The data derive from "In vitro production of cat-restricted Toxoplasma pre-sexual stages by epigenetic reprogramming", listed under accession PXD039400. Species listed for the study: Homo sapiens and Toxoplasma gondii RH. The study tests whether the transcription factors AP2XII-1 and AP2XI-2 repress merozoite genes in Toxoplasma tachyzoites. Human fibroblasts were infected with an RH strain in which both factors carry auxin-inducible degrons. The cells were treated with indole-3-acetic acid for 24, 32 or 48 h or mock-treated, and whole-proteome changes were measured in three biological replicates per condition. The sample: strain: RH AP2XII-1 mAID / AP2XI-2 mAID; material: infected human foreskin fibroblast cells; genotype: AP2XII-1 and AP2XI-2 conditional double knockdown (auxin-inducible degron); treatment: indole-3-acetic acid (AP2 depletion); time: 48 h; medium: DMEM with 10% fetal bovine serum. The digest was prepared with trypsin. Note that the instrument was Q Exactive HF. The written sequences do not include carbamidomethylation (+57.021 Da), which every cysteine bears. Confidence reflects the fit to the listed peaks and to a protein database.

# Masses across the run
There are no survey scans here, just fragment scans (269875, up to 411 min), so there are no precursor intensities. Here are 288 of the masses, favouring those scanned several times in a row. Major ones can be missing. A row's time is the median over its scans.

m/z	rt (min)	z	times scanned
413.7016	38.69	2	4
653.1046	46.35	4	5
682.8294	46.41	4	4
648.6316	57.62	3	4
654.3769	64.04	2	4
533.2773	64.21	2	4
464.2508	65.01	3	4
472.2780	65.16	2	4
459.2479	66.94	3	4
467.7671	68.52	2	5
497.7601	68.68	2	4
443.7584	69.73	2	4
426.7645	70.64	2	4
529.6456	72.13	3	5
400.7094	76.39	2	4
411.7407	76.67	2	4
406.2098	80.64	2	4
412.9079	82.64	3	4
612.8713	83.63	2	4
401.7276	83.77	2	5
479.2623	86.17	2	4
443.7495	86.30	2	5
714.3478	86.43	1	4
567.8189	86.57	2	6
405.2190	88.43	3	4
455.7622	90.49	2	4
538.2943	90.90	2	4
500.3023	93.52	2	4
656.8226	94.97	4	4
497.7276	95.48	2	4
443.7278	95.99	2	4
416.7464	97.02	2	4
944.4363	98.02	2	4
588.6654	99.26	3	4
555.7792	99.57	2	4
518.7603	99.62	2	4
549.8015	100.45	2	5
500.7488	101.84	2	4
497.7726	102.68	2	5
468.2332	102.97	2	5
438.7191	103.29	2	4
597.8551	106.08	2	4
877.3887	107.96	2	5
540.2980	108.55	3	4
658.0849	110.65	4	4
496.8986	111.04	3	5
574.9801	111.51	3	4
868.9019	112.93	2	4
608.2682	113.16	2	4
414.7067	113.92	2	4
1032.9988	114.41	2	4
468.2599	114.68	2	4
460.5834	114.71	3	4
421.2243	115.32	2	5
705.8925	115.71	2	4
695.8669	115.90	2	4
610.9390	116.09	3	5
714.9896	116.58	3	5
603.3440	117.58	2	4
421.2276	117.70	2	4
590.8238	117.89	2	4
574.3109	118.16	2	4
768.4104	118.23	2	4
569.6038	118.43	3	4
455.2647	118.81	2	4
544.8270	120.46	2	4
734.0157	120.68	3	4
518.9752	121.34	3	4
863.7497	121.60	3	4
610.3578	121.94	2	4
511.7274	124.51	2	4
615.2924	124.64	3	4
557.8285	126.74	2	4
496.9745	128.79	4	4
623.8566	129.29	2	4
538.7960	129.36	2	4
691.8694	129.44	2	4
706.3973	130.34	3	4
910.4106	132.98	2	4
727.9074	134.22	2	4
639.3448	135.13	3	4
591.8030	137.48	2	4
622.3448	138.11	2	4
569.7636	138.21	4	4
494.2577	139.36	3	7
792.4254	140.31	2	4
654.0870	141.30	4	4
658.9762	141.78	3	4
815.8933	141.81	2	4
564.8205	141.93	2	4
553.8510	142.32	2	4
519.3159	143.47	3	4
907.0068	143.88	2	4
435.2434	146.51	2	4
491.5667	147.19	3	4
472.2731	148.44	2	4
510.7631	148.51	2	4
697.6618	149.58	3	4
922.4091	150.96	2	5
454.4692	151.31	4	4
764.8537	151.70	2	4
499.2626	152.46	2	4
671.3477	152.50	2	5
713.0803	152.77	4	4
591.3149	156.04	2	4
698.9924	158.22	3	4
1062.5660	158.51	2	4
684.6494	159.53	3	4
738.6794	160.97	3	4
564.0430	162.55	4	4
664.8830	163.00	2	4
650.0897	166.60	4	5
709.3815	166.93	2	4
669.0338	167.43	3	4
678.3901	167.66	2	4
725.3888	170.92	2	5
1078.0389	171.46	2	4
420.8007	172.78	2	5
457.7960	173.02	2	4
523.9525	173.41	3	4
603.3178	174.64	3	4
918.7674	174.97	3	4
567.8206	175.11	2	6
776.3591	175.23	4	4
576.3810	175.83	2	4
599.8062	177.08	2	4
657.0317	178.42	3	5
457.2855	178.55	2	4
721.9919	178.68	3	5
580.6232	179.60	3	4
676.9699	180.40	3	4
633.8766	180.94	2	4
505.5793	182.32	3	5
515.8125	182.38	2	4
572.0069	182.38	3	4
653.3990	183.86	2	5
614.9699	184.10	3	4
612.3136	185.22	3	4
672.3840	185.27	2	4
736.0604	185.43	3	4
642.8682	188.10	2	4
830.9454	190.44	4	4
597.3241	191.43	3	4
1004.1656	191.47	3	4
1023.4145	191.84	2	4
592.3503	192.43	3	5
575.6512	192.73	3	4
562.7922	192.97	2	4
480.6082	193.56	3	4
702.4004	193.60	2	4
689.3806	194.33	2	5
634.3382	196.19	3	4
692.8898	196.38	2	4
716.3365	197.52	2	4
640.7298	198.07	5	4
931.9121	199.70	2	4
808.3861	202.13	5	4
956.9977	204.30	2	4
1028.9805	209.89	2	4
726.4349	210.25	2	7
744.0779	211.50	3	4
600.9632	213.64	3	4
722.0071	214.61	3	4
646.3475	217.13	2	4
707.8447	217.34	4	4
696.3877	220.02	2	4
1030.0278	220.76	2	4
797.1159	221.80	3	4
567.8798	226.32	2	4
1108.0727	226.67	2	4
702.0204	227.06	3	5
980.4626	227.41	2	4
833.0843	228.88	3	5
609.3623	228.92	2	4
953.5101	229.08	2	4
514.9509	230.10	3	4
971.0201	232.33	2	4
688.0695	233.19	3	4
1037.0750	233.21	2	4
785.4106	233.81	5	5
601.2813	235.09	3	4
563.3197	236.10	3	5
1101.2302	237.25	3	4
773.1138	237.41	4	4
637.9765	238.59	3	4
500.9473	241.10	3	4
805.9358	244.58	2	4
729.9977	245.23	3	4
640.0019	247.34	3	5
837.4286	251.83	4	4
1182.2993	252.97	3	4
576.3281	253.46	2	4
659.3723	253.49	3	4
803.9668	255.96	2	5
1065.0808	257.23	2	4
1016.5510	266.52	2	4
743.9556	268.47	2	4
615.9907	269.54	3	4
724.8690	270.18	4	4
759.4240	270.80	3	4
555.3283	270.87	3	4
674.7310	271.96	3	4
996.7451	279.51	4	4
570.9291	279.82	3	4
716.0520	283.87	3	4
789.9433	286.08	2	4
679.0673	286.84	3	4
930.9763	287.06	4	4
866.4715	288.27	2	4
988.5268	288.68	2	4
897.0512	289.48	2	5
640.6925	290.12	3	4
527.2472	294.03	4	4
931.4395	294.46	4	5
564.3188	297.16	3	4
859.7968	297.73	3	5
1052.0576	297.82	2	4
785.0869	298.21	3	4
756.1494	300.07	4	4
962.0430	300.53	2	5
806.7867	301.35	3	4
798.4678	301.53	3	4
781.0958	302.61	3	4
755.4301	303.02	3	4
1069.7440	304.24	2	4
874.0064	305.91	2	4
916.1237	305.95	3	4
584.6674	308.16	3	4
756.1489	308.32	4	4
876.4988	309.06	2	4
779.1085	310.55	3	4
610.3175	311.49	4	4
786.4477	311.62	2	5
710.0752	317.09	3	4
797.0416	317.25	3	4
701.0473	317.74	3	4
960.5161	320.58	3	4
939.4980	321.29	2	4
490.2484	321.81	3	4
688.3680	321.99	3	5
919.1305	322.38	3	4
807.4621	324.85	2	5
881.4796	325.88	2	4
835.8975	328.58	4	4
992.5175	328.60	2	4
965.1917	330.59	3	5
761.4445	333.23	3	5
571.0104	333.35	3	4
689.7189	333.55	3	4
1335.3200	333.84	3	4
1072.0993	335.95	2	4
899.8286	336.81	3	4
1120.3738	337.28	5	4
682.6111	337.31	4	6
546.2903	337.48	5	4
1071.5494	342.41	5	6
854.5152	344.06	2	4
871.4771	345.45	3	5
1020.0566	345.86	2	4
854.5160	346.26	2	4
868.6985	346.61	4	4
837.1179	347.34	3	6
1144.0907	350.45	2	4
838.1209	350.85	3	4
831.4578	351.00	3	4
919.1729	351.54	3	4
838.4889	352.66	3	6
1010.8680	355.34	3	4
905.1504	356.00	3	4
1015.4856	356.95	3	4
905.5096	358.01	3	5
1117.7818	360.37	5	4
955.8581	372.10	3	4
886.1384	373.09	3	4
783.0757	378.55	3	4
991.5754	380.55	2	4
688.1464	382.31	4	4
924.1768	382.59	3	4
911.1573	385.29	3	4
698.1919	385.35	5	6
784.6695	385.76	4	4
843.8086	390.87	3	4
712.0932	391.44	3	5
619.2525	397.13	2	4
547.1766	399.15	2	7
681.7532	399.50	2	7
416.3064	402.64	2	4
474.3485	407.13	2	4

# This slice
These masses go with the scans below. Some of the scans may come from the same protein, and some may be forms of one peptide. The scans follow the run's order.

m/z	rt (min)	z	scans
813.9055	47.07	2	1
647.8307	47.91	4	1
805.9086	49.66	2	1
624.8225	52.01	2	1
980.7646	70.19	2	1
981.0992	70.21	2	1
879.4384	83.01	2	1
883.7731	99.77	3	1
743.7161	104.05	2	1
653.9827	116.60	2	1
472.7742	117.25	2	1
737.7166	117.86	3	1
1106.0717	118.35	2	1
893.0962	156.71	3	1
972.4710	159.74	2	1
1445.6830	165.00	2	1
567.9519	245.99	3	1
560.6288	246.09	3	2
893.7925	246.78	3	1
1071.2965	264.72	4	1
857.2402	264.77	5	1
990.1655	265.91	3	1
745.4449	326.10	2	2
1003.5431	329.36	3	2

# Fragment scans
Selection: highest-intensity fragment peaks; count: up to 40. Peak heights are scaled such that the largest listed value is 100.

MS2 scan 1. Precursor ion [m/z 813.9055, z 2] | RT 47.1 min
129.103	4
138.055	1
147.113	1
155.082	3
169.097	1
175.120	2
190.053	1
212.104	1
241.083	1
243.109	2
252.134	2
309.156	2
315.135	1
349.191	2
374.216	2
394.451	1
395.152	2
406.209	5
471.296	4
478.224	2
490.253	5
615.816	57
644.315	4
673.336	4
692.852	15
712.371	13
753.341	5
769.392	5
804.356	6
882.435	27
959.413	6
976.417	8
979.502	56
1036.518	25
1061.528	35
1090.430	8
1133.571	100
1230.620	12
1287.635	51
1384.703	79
Fragment annotation: y1 at 175.120 | y4 at 374.216 | y8 at 712.371 | y9 at 769.392 | y10 at 882.435 | y11 at 979.502 | y11++ at 490.253 | y12 at 1036.518 | y13 at 1133.571 | y14 at 1230.620 | y14++ at 615.816 | y15 at 1287.635 | y15++ at 644.315 | y16 at 1384.703 | y16++ at 692.852 | b2 at 243.109 | internal PG at 155.082 | internal PGP at 252.134 | internal GPPG at 309.156 | internal PGPPG at 406.209
Peptide: NQPGPPGPP(+15.99)GPPGSAGAR - 0.75; alternatively something else - 0.25
From: Collagen alpha-1(XII) chain (COL12A1, Q99715, Homo sapiens), if the peptide is right

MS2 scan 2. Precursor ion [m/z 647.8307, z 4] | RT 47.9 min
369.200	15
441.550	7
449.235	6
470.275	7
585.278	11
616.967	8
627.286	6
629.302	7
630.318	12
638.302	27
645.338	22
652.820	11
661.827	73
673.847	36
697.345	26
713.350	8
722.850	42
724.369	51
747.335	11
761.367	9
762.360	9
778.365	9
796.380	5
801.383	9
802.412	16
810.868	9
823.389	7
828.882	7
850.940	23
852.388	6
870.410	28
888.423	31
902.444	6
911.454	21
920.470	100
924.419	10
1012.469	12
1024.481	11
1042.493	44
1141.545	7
Fragment annotation: y3 at 369.200 | y6 at 638.302 | y9 at 920.470 | y13++ at 645.338 | y14++ at 673.847 | y15++ at 724.369 | y17++ at 802.412 | y18++ at 850.940 | b10 at 801.383 | b11 at 888.423 | b13 at 1042.493 | b14 at 1141.545 | y9-H2O at 902.444 | b8-H2O at 629.302 | b11-H2O at 870.410 | b13-H2O at 1024.481
Peptide: GPPGPPGSPGSPGVTGPSGKPGKPGDHGR - 0.90
From: Collagen alpha-1(XII) chain (COL12A1, Q99715, Homo sapiens)

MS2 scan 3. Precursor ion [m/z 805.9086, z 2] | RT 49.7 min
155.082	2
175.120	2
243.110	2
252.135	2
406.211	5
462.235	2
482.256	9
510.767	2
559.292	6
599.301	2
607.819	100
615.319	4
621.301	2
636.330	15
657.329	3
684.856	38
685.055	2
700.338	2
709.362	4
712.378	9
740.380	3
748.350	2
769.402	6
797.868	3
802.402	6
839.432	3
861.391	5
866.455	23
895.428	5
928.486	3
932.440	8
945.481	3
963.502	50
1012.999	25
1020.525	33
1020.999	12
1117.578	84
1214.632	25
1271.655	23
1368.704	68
Fragment annotation: y1 at 175.120 | y7 at 615.319 | y8 at 712.378 | y9 at 769.402 | y10 at 866.455 | y11 at 963.502 | y11++ at 482.256 | y12 at 1020.525 | y12++ at 510.767 | y13 at 1117.578 | y13++ at 559.292 | y14 at 1214.632 | y14++ at 607.819 | y15 at 1271.655 | y15++ at 636.330 | y16 at 1368.704 | y16++ at 684.856 | b2 at 243.110 | y14-NH3++ at 599.301 | y17-NH3++ at 740.380 | internal PG at 155.082 | internal PGP at 252.135 | internal PGPPG at 406.211
Peptide: NQPGPPGPPGPPGSAGAR - 0.99
From: Collagen alpha-1(XII) chain (COL12A1, Q99715, Homo sapiens)

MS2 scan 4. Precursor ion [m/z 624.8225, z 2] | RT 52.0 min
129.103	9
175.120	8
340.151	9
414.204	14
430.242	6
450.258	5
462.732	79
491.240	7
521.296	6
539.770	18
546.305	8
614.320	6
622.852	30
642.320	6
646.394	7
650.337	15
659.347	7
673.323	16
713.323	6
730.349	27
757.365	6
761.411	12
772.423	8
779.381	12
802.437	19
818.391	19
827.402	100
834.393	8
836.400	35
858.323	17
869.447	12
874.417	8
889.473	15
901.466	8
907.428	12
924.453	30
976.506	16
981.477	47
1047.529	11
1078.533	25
Fragment annotation: y1 at 175.120 | y6 at 673.323 | y7 at 730.349 | y8 at 827.402 | y8++ at 414.204 | y9 at 924.453 | y9++ at 462.732 | y10 at 981.477 | y10++ at 491.240 | y11 at 1078.533 | y11++ at 539.770 | y7-NH3 at 713.323 | y9-NH3 at 907.428
Peptide: GLPGPPGPQGESR - 0.99
From: Collagen alpha-1(XII) chain (COL12A1, Q99715, Homo sapiens)

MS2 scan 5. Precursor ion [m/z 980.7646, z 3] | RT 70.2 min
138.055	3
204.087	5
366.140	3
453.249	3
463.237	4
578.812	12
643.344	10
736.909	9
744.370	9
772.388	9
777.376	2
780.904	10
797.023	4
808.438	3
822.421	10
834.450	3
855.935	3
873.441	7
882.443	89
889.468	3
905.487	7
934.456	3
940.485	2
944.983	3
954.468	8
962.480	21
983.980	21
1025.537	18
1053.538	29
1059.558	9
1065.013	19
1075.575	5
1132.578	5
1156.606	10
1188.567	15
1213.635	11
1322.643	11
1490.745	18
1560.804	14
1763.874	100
Fragment annotation: y10 at 808.438 | y11 at 905.487 | y11++ at 453.249 | y13 at 1059.558 | y14 at 1156.606 | y14++ at 578.812 | y15 at 1213.635
Peptide: CPAFPN(+0.98)SCTCTQDSVGPPGPPGPAGGPGAK via the M+1 peak - 0.40; alternatively CPAFPNSCTCTQ(+0.98)DSVGPPGPPGPAGGPGAK via the M+1 peak - 0.10; alternatively CPAFPNSCTCTQDSVGPPGPPGPAGGPGAK via the M+2 peak - 0.05; alternatively something else - 0.45
A deamidated peptide is hard to tell from a heavier isotope of the unmodified one.
From: Collagen alpha-1(XII) chain (COL12A1, Q99715, Homo sapiens), if the peptide is right

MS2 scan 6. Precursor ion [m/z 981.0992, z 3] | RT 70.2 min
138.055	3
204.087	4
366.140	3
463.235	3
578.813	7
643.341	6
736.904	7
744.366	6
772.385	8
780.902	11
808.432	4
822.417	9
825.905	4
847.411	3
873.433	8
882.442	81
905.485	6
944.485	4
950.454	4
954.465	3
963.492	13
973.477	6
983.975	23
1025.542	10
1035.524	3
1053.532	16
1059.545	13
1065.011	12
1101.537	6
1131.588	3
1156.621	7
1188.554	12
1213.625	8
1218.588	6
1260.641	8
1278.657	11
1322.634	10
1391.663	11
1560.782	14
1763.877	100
Fragment annotation: y10 at 808.432 | y11 at 905.485 | y13 at 1059.545 | y14 at 1156.621 | y14++ at 578.813 | y15 at 1213.625
Peptide: CPAFPN(+0.98)SCTCTQDSVGPPGPPGPAGGPGAK via the M+2 peak - 0.40; alternatively CPAFPNSCTCTQ(+0.98)DSVGPPGPPGPAGGPGAK via the M+2 peak - 0.10; alternatively CPAFPNSCTCTQDSVGPPGPPGPAGGPGAK via the M+3 peak - 0.05; alternatively something else - 0.45
A deamidated peptide is hard to tell from a heavier isotope of the unmodified one.
From: Collagen alpha-1(XII) chain (COL12A1, Q99715, Homo sapiens), if the peptide is right

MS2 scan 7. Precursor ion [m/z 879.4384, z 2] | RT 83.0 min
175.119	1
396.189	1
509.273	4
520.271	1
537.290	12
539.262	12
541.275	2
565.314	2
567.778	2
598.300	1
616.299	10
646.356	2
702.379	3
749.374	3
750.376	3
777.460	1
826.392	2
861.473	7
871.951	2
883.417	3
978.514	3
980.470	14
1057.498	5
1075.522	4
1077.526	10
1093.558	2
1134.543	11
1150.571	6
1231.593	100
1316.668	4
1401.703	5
Fragment annotation: y1 at 175.119 | y5 at 541.275 | y6 at 598.300 | y8 at 826.392 | y9 at 883.417 | y10 at 980.470 | y11 at 1077.526 | y11++ at 539.262 | y12 at 1134.543 | y12++ at 567.778 | y13 at 1231.593 | y13++ at 616.299 | y15 at 1401.703 | b5-H2O at 396.189 | b6-H2O at 509.273
Peptide: TGTPGLPGPPGPMGPPGDR - 0.99
From: Collagen alpha-1(XII) chain (COL12A1, Q99715, Homo sapiens)

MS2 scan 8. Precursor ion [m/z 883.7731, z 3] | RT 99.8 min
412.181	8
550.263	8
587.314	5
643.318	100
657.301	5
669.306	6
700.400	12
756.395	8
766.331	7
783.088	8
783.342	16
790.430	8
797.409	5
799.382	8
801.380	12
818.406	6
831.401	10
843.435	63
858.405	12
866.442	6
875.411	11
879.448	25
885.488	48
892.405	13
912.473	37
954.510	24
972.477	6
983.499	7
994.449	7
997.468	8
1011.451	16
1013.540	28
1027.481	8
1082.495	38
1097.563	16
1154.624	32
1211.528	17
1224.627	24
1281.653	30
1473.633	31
Fragment annotation: y6 at 643.318 | y7 at 756.395 | y8 at 843.435 | y10 at 1013.540 | y12 at 1224.627 | y13 at 1281.653 | y18++ at 879.448 | b10 at 892.405 | internal PGEQ at 412.181 | internal PP(+15.99)GPQG at 550.263
Peptide: GDIGPP(+15.99)GPQGPPGPQGPNGLSIPGEQGR - 0.30; alternatively something else - 0.70
From: Collagen alpha-1(XII) chain (COL12A1, Q99715, Homo sapiens), if the peptide is right

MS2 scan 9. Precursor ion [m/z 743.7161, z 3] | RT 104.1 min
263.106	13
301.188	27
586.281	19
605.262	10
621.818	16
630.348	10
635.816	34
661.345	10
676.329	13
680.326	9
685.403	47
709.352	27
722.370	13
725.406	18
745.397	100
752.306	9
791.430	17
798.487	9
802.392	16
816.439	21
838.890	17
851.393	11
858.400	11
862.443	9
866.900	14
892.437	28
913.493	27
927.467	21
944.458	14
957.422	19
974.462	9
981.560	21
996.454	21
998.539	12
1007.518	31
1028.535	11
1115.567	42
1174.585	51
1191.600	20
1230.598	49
Fragment annotation: y3 at 301.188 | b10++ at 586.281 | b11++ at 635.816 | b12++ at 709.352 | b13++ at 802.392 | b14-NH3++ at 858.400
Peptide: LRDVTHSTM(+15.99)NVFWEPVPGK - 0.90
From: Collagen alpha-1(XII) chain (COL12A1, Q99715, Homo sapiens)

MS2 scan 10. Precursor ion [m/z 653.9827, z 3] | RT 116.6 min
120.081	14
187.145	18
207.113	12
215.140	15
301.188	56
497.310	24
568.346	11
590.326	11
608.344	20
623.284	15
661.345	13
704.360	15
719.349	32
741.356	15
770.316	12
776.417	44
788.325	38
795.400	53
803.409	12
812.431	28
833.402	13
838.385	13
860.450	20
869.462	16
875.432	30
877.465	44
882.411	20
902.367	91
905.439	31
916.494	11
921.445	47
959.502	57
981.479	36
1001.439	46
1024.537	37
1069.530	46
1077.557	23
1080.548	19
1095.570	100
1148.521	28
Fragment annotation: y3 at 301.188 | y5 at 497.310 | y7 at 812.431 | y8 at 959.502 | b7 at 788.325 | b8 at 902.367 | b9 at 1001.439 | y6-H2O at 608.344 | y7-NH3 at 795.400 | b6-H2O at 623.284 | b7-H2O at 770.316 | immonium F at 120.081
Peptide: DVTHSTM(+15.99)NVFWEPVPGK - 0.90
From: Collagen alpha-1(XII) chain (COL12A1, Q99715, Homo sapiens)

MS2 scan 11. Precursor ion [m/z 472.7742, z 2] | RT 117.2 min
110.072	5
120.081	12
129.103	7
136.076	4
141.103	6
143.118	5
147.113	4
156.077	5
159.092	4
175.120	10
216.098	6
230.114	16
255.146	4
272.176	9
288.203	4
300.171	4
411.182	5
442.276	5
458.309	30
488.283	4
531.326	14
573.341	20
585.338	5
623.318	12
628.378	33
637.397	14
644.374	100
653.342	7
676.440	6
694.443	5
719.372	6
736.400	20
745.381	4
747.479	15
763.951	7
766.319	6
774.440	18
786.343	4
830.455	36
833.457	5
Fragment annotation: y1 at 175.120 | y2 at 288.203 | y4 at 458.309 | y5 at 573.341 | y6 at 644.374 | y7 at 830.455 | b2 at 300.171 | a2 at 272.176 | immonium W at 159.092
Peptide: LWADAVLR via the M+1 peak - 0.90
From: Trehalose-6-phosphate synthase domain-containing protein (BN1205_054550, B9QHQ6, Toxoplasma gondii)

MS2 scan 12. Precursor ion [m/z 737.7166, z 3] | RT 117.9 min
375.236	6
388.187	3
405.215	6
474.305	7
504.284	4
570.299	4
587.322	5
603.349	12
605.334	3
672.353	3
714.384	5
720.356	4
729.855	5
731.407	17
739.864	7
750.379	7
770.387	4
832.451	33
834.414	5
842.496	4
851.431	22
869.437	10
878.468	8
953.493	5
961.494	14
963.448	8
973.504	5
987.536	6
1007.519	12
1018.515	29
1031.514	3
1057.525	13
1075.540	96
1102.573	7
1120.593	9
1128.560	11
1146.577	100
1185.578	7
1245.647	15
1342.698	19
Fragment annotation: y3 at 375.236 | y4 at 474.305 | y5 at 603.349 | y6 at 731.407 | y7 at 832.451 | y8 at 961.494 | y9 at 1018.515 | y10 at 1075.540 | y11 at 1146.577 | y12 at 1245.647 | y13 at 1342.698 | b3 at 405.215 | b4 at 504.284 | b5 at 605.334 | b7 at 869.437 | y6-NH3 at 714.384 | y10-H2O at 1057.525 | y11-H2O at 1128.560 | b3-NH3 at 388.187 | b5-H2O at 587.322 | b6-H2O at 750.379 | b7-H2O at 851.431
Peptide: QYLVTYTPVAGGETQEVTVR - 0.99
From: Collagen alpha-1(XII) chain (COL12A1, Q99715, Homo sapiens)

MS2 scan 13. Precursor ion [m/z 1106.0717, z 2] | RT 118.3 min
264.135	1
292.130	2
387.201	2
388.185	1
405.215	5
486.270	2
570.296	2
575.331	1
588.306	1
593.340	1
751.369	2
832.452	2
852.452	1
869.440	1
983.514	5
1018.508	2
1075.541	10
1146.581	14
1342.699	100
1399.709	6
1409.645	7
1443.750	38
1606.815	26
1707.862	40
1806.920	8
The same neutral mass as scan 12, at another charge and at about the same time. The peaks in common include that scan's b3, b7, y7, y10, y11 and y13.
Fragment annotation: y7 at 832.452 | y10 at 1075.541 | y11 at 1146.581 | y13 at 1342.699 | y14 at 1443.750 | y15 at 1606.815 | y16 at 1707.862 | y17 at 1806.920 | b2 at 292.130 | b3 at 405.215 | b7 at 869.440 | b3-H2O at 387.201 | b3-NH3 at 388.185 | b4-H2O at 486.270 | b5-NH3 at 588.306 | b6-NH3 at 751.369 | a2 at 264.135
Peptide: QYLVTYTPVAGGETQEVTVR - 0.99
From: Collagen alpha-1(XII) chain (COL12A1, Q99715, Homo sapiens)

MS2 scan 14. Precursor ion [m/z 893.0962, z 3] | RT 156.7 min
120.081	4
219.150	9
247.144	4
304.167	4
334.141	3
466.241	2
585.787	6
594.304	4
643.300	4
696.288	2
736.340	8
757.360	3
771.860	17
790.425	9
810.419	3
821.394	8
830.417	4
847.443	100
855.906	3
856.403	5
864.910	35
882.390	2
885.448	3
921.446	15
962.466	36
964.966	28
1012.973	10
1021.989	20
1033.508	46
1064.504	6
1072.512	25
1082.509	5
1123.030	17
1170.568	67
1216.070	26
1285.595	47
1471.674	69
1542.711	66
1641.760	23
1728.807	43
Fragment annotation: y3 at 466.241 | y4 at 594.304 | y6 at 790.425 | y7 at 847.443 | y8 at 962.466 | y9 at 1033.508 | y10 at 1170.568 | y10++ at 585.787 | y11 at 1285.595 | y11++ at 643.300 | y12 at 1471.674 | y12++ at 736.340 | y13 at 1542.711 | y13++ at 771.860 | y14++ at 821.394 | y15 at 1728.807 | y15++ at 864.910 | y16++ at 921.446 | y17++ at 964.966 | y18++ at 1021.989 | y19++ at 1072.512 | y20++ at 1123.030 | y22++ at 1216.070 | b2 at 247.144 | b3 at 304.167 | y7-NH3 at 830.417 | y15-H2O++ at 855.906 | y15-NH3++ at 856.403 | a2 at 219.150 | internal FGE at 334.141 | immonium F at 120.081
Peptide: VFGETTNSLSVAWDHADGPVQQYR - 0.99
From: Collagen alpha-1(XII) chain (COL12A1, Q99715, Homo sapiens)

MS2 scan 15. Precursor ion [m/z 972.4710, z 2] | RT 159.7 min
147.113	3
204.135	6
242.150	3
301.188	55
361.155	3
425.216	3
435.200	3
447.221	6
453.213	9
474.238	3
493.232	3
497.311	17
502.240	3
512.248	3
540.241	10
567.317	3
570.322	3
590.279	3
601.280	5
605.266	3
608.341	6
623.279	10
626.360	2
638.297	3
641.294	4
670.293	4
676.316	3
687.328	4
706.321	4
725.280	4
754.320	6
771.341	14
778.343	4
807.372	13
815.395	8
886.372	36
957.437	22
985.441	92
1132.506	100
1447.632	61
Relative to scan 10, the neutral mass is about 16.00 Da lighter. Shared peaks include that scan's y3 and y5. Shifted by that mass: scan 10's b8 to 886.372, b9 to 985.441.
Fragment annotation: y1 at 147.113 | y2 at 204.135 | y3 at 301.188 | y5 at 497.311 | y6 at 626.360 | b4 at 453.213 | b5 at 540.241 | b6 at 641.294 | b8 at 886.372 | b9 at 985.441 | b9++ at 493.232 | b10 at 1132.506 | b12 at 1447.632 | y6-H2O at 608.341 | b4-H2O at 435.200 | b6-H2O at 623.279 | b7-H2O at 754.320 | a4 at 425.216 | a5 at 512.248
Peptide: DVTHSTMNVFWEPVPGK - 0.99
From: Collagen alpha-1(XII) chain (COL12A1, Q99715, Homo sapiens)

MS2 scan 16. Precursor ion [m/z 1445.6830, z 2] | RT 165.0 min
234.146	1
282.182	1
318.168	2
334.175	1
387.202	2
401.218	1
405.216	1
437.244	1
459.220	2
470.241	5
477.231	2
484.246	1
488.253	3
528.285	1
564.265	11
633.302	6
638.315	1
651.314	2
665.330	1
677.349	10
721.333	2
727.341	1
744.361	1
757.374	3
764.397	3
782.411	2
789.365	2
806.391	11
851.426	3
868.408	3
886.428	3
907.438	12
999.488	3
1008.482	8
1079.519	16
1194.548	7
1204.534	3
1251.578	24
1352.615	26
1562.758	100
Fragment annotation: y2 at 234.146 | y4 at 477.231 | y5 at 564.265 | y6 at 677.349 | y7 at 806.391 | y8 at 907.438 | y9 at 1008.482 | y10 at 1079.519 | y11 at 1194.548 | y12 at 1251.578 | y13 at 1352.615 | y15 at 1562.758 | b7 at 782.411 | y4-H2O at 459.220 | y7-NH3 at 789.365 | b3-H2O at 282.182 | b7-H2O at 764.397 | b8-H2O at 851.426 | internal SVF at 334.175 | internal SVFA at 405.216
Peptide: ISVFATYSSGEGEPLTGDATTELSQDSK - 0.90
From: Collagen alpha-1(XII) chain (COL12A1, Q99715, Homo sapiens)

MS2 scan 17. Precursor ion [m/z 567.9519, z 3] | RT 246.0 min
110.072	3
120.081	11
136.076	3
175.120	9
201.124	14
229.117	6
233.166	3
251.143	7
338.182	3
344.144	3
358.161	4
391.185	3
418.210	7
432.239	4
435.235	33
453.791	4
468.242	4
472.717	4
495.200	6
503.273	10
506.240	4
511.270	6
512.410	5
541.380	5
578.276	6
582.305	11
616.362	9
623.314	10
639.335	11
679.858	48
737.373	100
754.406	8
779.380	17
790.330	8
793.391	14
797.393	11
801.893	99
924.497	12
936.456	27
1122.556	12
Fragment annotation: y1 at 175.120 | y2 at 338.182 | y3 at 435.235 | y4 at 582.305 | y6 at 797.393 | y10++ at 623.314 | y11++ at 679.858 | y12++ at 737.373 | y13++ at 801.893 | b2 at 229.117 | b3 at 344.144 | y3-NH3 at 418.210 | y6-H2O at 779.380 | a2 at 201.124 | internal EDI at 358.161 | immonium F at 120.081 | immonium Y at 136.076
Peptide: VEDIIEAINTFPYR, carrying a sodium ion in place of a proton (+21.982 Da) at an undetermined site - 0.90
From: Collagen alpha-1(XII) chain (COL12A1, Q99715, Homo sapiens)

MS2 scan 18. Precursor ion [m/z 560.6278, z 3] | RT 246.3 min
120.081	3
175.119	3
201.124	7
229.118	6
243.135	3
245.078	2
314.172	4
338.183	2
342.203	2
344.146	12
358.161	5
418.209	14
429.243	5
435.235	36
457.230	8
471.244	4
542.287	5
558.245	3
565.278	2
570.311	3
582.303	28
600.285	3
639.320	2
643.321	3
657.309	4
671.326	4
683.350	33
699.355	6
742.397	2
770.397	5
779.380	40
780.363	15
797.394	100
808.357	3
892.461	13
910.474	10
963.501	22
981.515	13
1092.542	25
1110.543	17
Against scan 17, the neutral mass is about 21.97 Da lighter. Shared peaks include scan 17's b2, b3, y1, y2, y3, y4 and y6.
Fragment annotation: y1 at 175.119 | y2 at 338.183 | y3 at 435.235 | y4 at 582.303 | y5 at 683.350 | y6 at 797.394 | y7 at 910.474 | y8 at 981.515 | b2 at 229.118 | b3 at 344.146 | b4 at 457.230 | b5 at 570.311 | b6 at 699.355 | b7 at 770.397 | y3-NH3 at 418.209 | y4-NH3 at 565.278 | y6-H2O at 779.380 | y6-NH3 at 780.363 | y7-H2O at 892.461 | y8-H2O at 963.501 | y9-H2O at 1092.542 | a2 at 201.124 | a7 at 742.397 | internal IE at 243.135 | internal ED at 245.078 | internal IEA at 314.172 | internal DII at 342.203 | internal EDI at 358.161 | internal EDII at 471.244 | immonium F at 120.081
Peptide: VEDIIEAINTFPYR - 0.99
From: Collagen alpha-1(XII) chain (COL12A1, Q99715, Homo sapiens)

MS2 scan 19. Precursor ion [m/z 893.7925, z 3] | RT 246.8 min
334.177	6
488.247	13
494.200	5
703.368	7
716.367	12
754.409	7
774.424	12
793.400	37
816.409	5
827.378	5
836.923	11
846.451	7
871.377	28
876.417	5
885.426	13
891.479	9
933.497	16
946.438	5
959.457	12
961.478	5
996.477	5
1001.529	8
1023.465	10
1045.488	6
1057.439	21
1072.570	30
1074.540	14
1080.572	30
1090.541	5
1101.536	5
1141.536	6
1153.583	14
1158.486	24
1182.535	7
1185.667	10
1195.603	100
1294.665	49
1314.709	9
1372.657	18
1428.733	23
Fragment annotation: y4 at 488.247 | y6 at 703.368 | y7 at 774.424 | y9 at 1001.529 | y10 at 1072.570 | y11 at 1185.667 | y12 at 1314.709 | y13 at 1428.733 | y18++ at 996.477 | y20++ at 1074.540 | b3 at 334.177
Peptide: SVFVVGVADVDYNELANIASKPSER - 0.90
From: Collagen alpha-1(XII) chain (COL12A1, Q99715, Homo sapiens)

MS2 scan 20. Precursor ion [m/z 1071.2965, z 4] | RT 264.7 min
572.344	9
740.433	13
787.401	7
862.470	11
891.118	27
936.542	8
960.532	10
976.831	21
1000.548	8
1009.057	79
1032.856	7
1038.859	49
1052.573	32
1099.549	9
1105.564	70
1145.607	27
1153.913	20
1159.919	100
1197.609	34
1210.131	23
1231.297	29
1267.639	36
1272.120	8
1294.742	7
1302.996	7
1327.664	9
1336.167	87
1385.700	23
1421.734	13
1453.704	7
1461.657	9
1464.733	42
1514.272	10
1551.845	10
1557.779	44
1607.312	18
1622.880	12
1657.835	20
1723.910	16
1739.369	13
Fragment annotation: y5 at 572.344 | y7 at 740.433 | y9 at 936.542 | y12 at 1294.742 | y14 at 1551.845 | y15 at 1622.880 | y16 at 1723.910 | y16++ at 862.470 | y18++ at 960.532 | y19++ at 1009.057 | y20++ at 1052.573 | y22++ at 1145.607 | y23++ at 1210.131 | y24++ at 1267.639 | y25++ at 1336.167 | y25+++ at 891.118 | y26++ at 1385.700 | y28++ at 1464.733 | y28+++ at 976.831 | y29++ at 1514.272 | y30++ at 1557.779 | y30+++ at 1038.859 | y31++ at 1607.312 | y32++ at 1657.835 | y32+++ at 1105.564 | y33++ at 1739.369 | y33+++ at 1159.919 | y34+++ at 1197.609 | y35+++ at 1231.297 | y37+++ at 1302.996 | y19-NH3++ at 1000.548 | y25-NH3++ at 1327.664 | b7-H2O at 787.401
Peptide: DLFSQTLYTVSVSAVHDEGESPPVTAQETTRPVPAPTNLK - 0.99
From: Collagen alpha-1(XII) chain (COL12A1, Q99715, Homo sapiens)

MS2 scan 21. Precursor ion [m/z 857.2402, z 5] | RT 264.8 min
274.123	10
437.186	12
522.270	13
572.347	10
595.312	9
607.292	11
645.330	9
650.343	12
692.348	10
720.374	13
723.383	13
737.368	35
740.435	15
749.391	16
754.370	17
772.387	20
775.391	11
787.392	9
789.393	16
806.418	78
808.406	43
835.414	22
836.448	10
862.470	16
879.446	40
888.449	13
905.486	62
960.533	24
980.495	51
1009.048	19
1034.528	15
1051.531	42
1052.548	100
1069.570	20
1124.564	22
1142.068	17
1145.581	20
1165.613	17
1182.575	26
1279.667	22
Same neutral mass as scan 20, in a different charge state and at about the same time. The peaks in common include that scan's y5, y7, y16++, y18++ and y19++.
Fragment annotation: y5 at 572.347 | y7 at 740.435 | y16++ at 862.470 | y18++ at 960.533 | y19++ at 1009.048 | b7-H2O at 787.392
Peptide: DLFSQTLYTVSVSAVHDEGESPPVTAQETTRPVPAPTNLK - 0.60; alternatively something else - 0.40
From: Collagen alpha-1(XII) chain (COL12A1, Q99715, Homo sapiens), if the peptide is right
Apparently also in the isolation window: QKVEGTEPTTAFNLFVGNLNFNK, 3+, precursor 856.78. Ions: y4 at 522.270 | y6 at 749.391 | b7 at 772.387 | y7 at 806.418 | y8 at 905.486 | y9 at 1052.548

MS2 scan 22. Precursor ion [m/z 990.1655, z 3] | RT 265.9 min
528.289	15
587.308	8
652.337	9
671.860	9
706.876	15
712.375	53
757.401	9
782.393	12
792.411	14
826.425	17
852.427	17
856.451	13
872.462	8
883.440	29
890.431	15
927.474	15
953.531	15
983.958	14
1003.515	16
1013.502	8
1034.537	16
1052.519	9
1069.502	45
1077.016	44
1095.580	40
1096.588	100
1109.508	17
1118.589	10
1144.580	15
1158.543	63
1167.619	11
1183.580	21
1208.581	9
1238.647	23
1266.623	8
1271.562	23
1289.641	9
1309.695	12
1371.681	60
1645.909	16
Fragment annotation: y5 at 528.289 | y7 at 712.375 | y8 at 826.425 | y9 at 883.440 | y11 at 1069.502 | y19++ at 983.958 | y21++ at 1077.016 | y22++ at 1158.543
Peptide: LIPDTLYSVNLVALYSDGEGNPSPAQGR with a sodium ion in place of a proton (+21.982 Da); the site is not settled - 0.40; alternatively something else - 0.60
From: Collagen alpha-1(XII) chain (COL12A1, Q99715, Homo sapiens), if the peptide is right

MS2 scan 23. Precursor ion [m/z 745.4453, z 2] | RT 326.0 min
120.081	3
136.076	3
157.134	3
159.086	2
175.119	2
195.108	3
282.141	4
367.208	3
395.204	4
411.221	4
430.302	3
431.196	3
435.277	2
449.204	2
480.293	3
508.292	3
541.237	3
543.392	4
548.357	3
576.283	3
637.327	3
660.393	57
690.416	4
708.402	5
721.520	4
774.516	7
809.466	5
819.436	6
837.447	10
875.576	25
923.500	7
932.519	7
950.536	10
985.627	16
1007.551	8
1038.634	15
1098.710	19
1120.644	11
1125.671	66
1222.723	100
Fragment annotation: y1 at 175.119 | y3 at 435.277 | y4 at 548.357 | y6 at 774.516 | y7 at 875.576 | y8 at 1038.634 | y9 at 1125.671 | y10 at 1222.723 | y11++ at 660.393 | internal PSYT at 449.204 | immonium F at 120.081 | immonium Y at 136.076
Peptide: GLPPSYTIILLFR - 0.99
From: Collagen alpha-1(XII) chain (COL12A1, Q99715, Homo sapiens)

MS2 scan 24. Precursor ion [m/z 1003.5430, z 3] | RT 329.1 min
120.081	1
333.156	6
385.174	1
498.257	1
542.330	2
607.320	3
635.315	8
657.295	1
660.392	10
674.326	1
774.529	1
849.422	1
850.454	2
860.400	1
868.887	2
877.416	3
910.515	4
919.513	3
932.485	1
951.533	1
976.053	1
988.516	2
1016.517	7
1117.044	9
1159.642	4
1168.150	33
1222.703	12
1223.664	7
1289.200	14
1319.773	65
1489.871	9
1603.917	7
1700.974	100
Compared with scan 23, this peptide measures about 1518.73 Da heavier. The peaks in common include scan 23's y6, y10 and y11++.
Fragment annotation: y6 at 774.529 | y10 at 1222.703 | y11 at 1319.773 | y11++ at 660.392 | y13 at 1489.871 | y14 at 1603.917 | y15 at 1700.974 | y16++ at 919.513 | y17++ at 976.053 | y21++ at 1168.150 | y23++ at 1289.200 | b3 at 333.156 | b6 at 674.326 | y16-H2O++ at 910.515 | y21-NH3++ at 1159.642 | y22-NH3++ at 1223.664 | b6-NH3 at 657.295 | internal PTAD at 385.174 | internal PTADL at 498.257 | internal PTADLH at 635.315 | immonium F at 120.081
Peptide: NAFVNQPTADLHPNGLPPSYTIILLFR - 0.90
From: Collagen alpha-1(XII) chain (COL12A1, Q99715, Homo sapiens)

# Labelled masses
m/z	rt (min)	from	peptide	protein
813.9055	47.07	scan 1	NQPGPPGPP(+15.99)GPPGSAGAR (uncertain)	COL12A1, if the peptide is right
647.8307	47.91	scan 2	GPPGPPGSPGSPGVTGPSGKPGKPGDHGR	COL12A1
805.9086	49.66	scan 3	NQPGPPGPPGPPGSAGAR	COL12A1
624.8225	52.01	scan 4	GLPGPPGPQGESR	COL12A1
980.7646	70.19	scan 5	CPAFPN(+0.98)SCTCTQDSVGPPGPPGPAGGPGAK via the M+1 peak (only a guess)	COL12A1, if the peptide is right
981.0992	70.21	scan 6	CPAFPN(+0.98)SCTCTQDSVGPPGPPGPAGGPGAK via the M+2 peak (only a guess)	COL12A1, if the peptide is right
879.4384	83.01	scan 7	TGTPGLPGPPGPMGPPGDR	COL12A1
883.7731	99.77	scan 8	GDIGPP(+15.99)GPQGPPGPQGPNGLSIPGEQGR (only a guess)	COL12A1, if the peptide is right
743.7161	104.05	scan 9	LRDVTHSTM(+15.99)NVFWEPVPGK	COL12A1
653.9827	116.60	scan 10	DVTHSTM(+15.99)NVFWEPVPGK	COL12A1
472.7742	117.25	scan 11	LWADAVLR via the M+1 peak	Trehalose-6-phosphate synthase domain-containing protein (B9QHQ6)
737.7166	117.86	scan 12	QYLVTYTPVAGGETQEVTVR	COL12A1
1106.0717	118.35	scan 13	QYLVTYTPVAGGETQEVTVR	COL12A1
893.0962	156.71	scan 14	VFGETTNSLSVAWDHADGPVQQYR	COL12A1
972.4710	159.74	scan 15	DVTHSTMNVFWEPVPGK	COL12A1
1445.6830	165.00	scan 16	ISVFATYSSGEGEPLTGDATTELSQDSK	COL12A1
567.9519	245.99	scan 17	VEDIIEAINTFPYR with a sodium ion in place of a proton (+21.982 Da) (unlocalised)	COL12A1
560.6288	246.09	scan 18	VEDIIEAINTFPYR	COL12A1
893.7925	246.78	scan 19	SVFVVGVADVDYNELANIASKPSER	COL12A1
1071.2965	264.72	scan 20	DLFSQTLYTVSVSAVHDEGESPPVTAQETTRPVPAPTNLK	COL12A1
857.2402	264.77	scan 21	DLFSQTLYTVSVSAVHDEGESPPVTAQETTRPVPAPTNLK (uncertain)	COL12A1, if the peptide is right
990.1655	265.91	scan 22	LIPDTLYSVNLVALYSDGEGNPSPAQGR, carrying a sodium ion in place of a proton (+21.982 Da) at an undetermined site (only a guess)	COL12A1, if the peptide is right
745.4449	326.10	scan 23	GLPPSYTIILLFR	COL12A1
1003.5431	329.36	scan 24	NAFVNQPTADLHPNGLPPSYTIILLFR	COL12A1

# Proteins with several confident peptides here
- Scans 2, 3, 4, 7, 9, 10, 12, 13, 14, 15, 16, 17, 18, 19, 20, 23 and 24: 14 peptides of Collagen alpha-1(XII) chain (COL12A1, Q99715, Homo sapiens). These scans cover residues 500-513, 843-862, 973-1000, 1574-1592, 1623-1662, 2033-2056, 2454-2478, 2558-2584, 2823-2841, 2854-2882, 2939-2956 and 2998-3010 of its 3063 residues. Scans 1, 5, 6, 8, 21 and 22 may belong here too.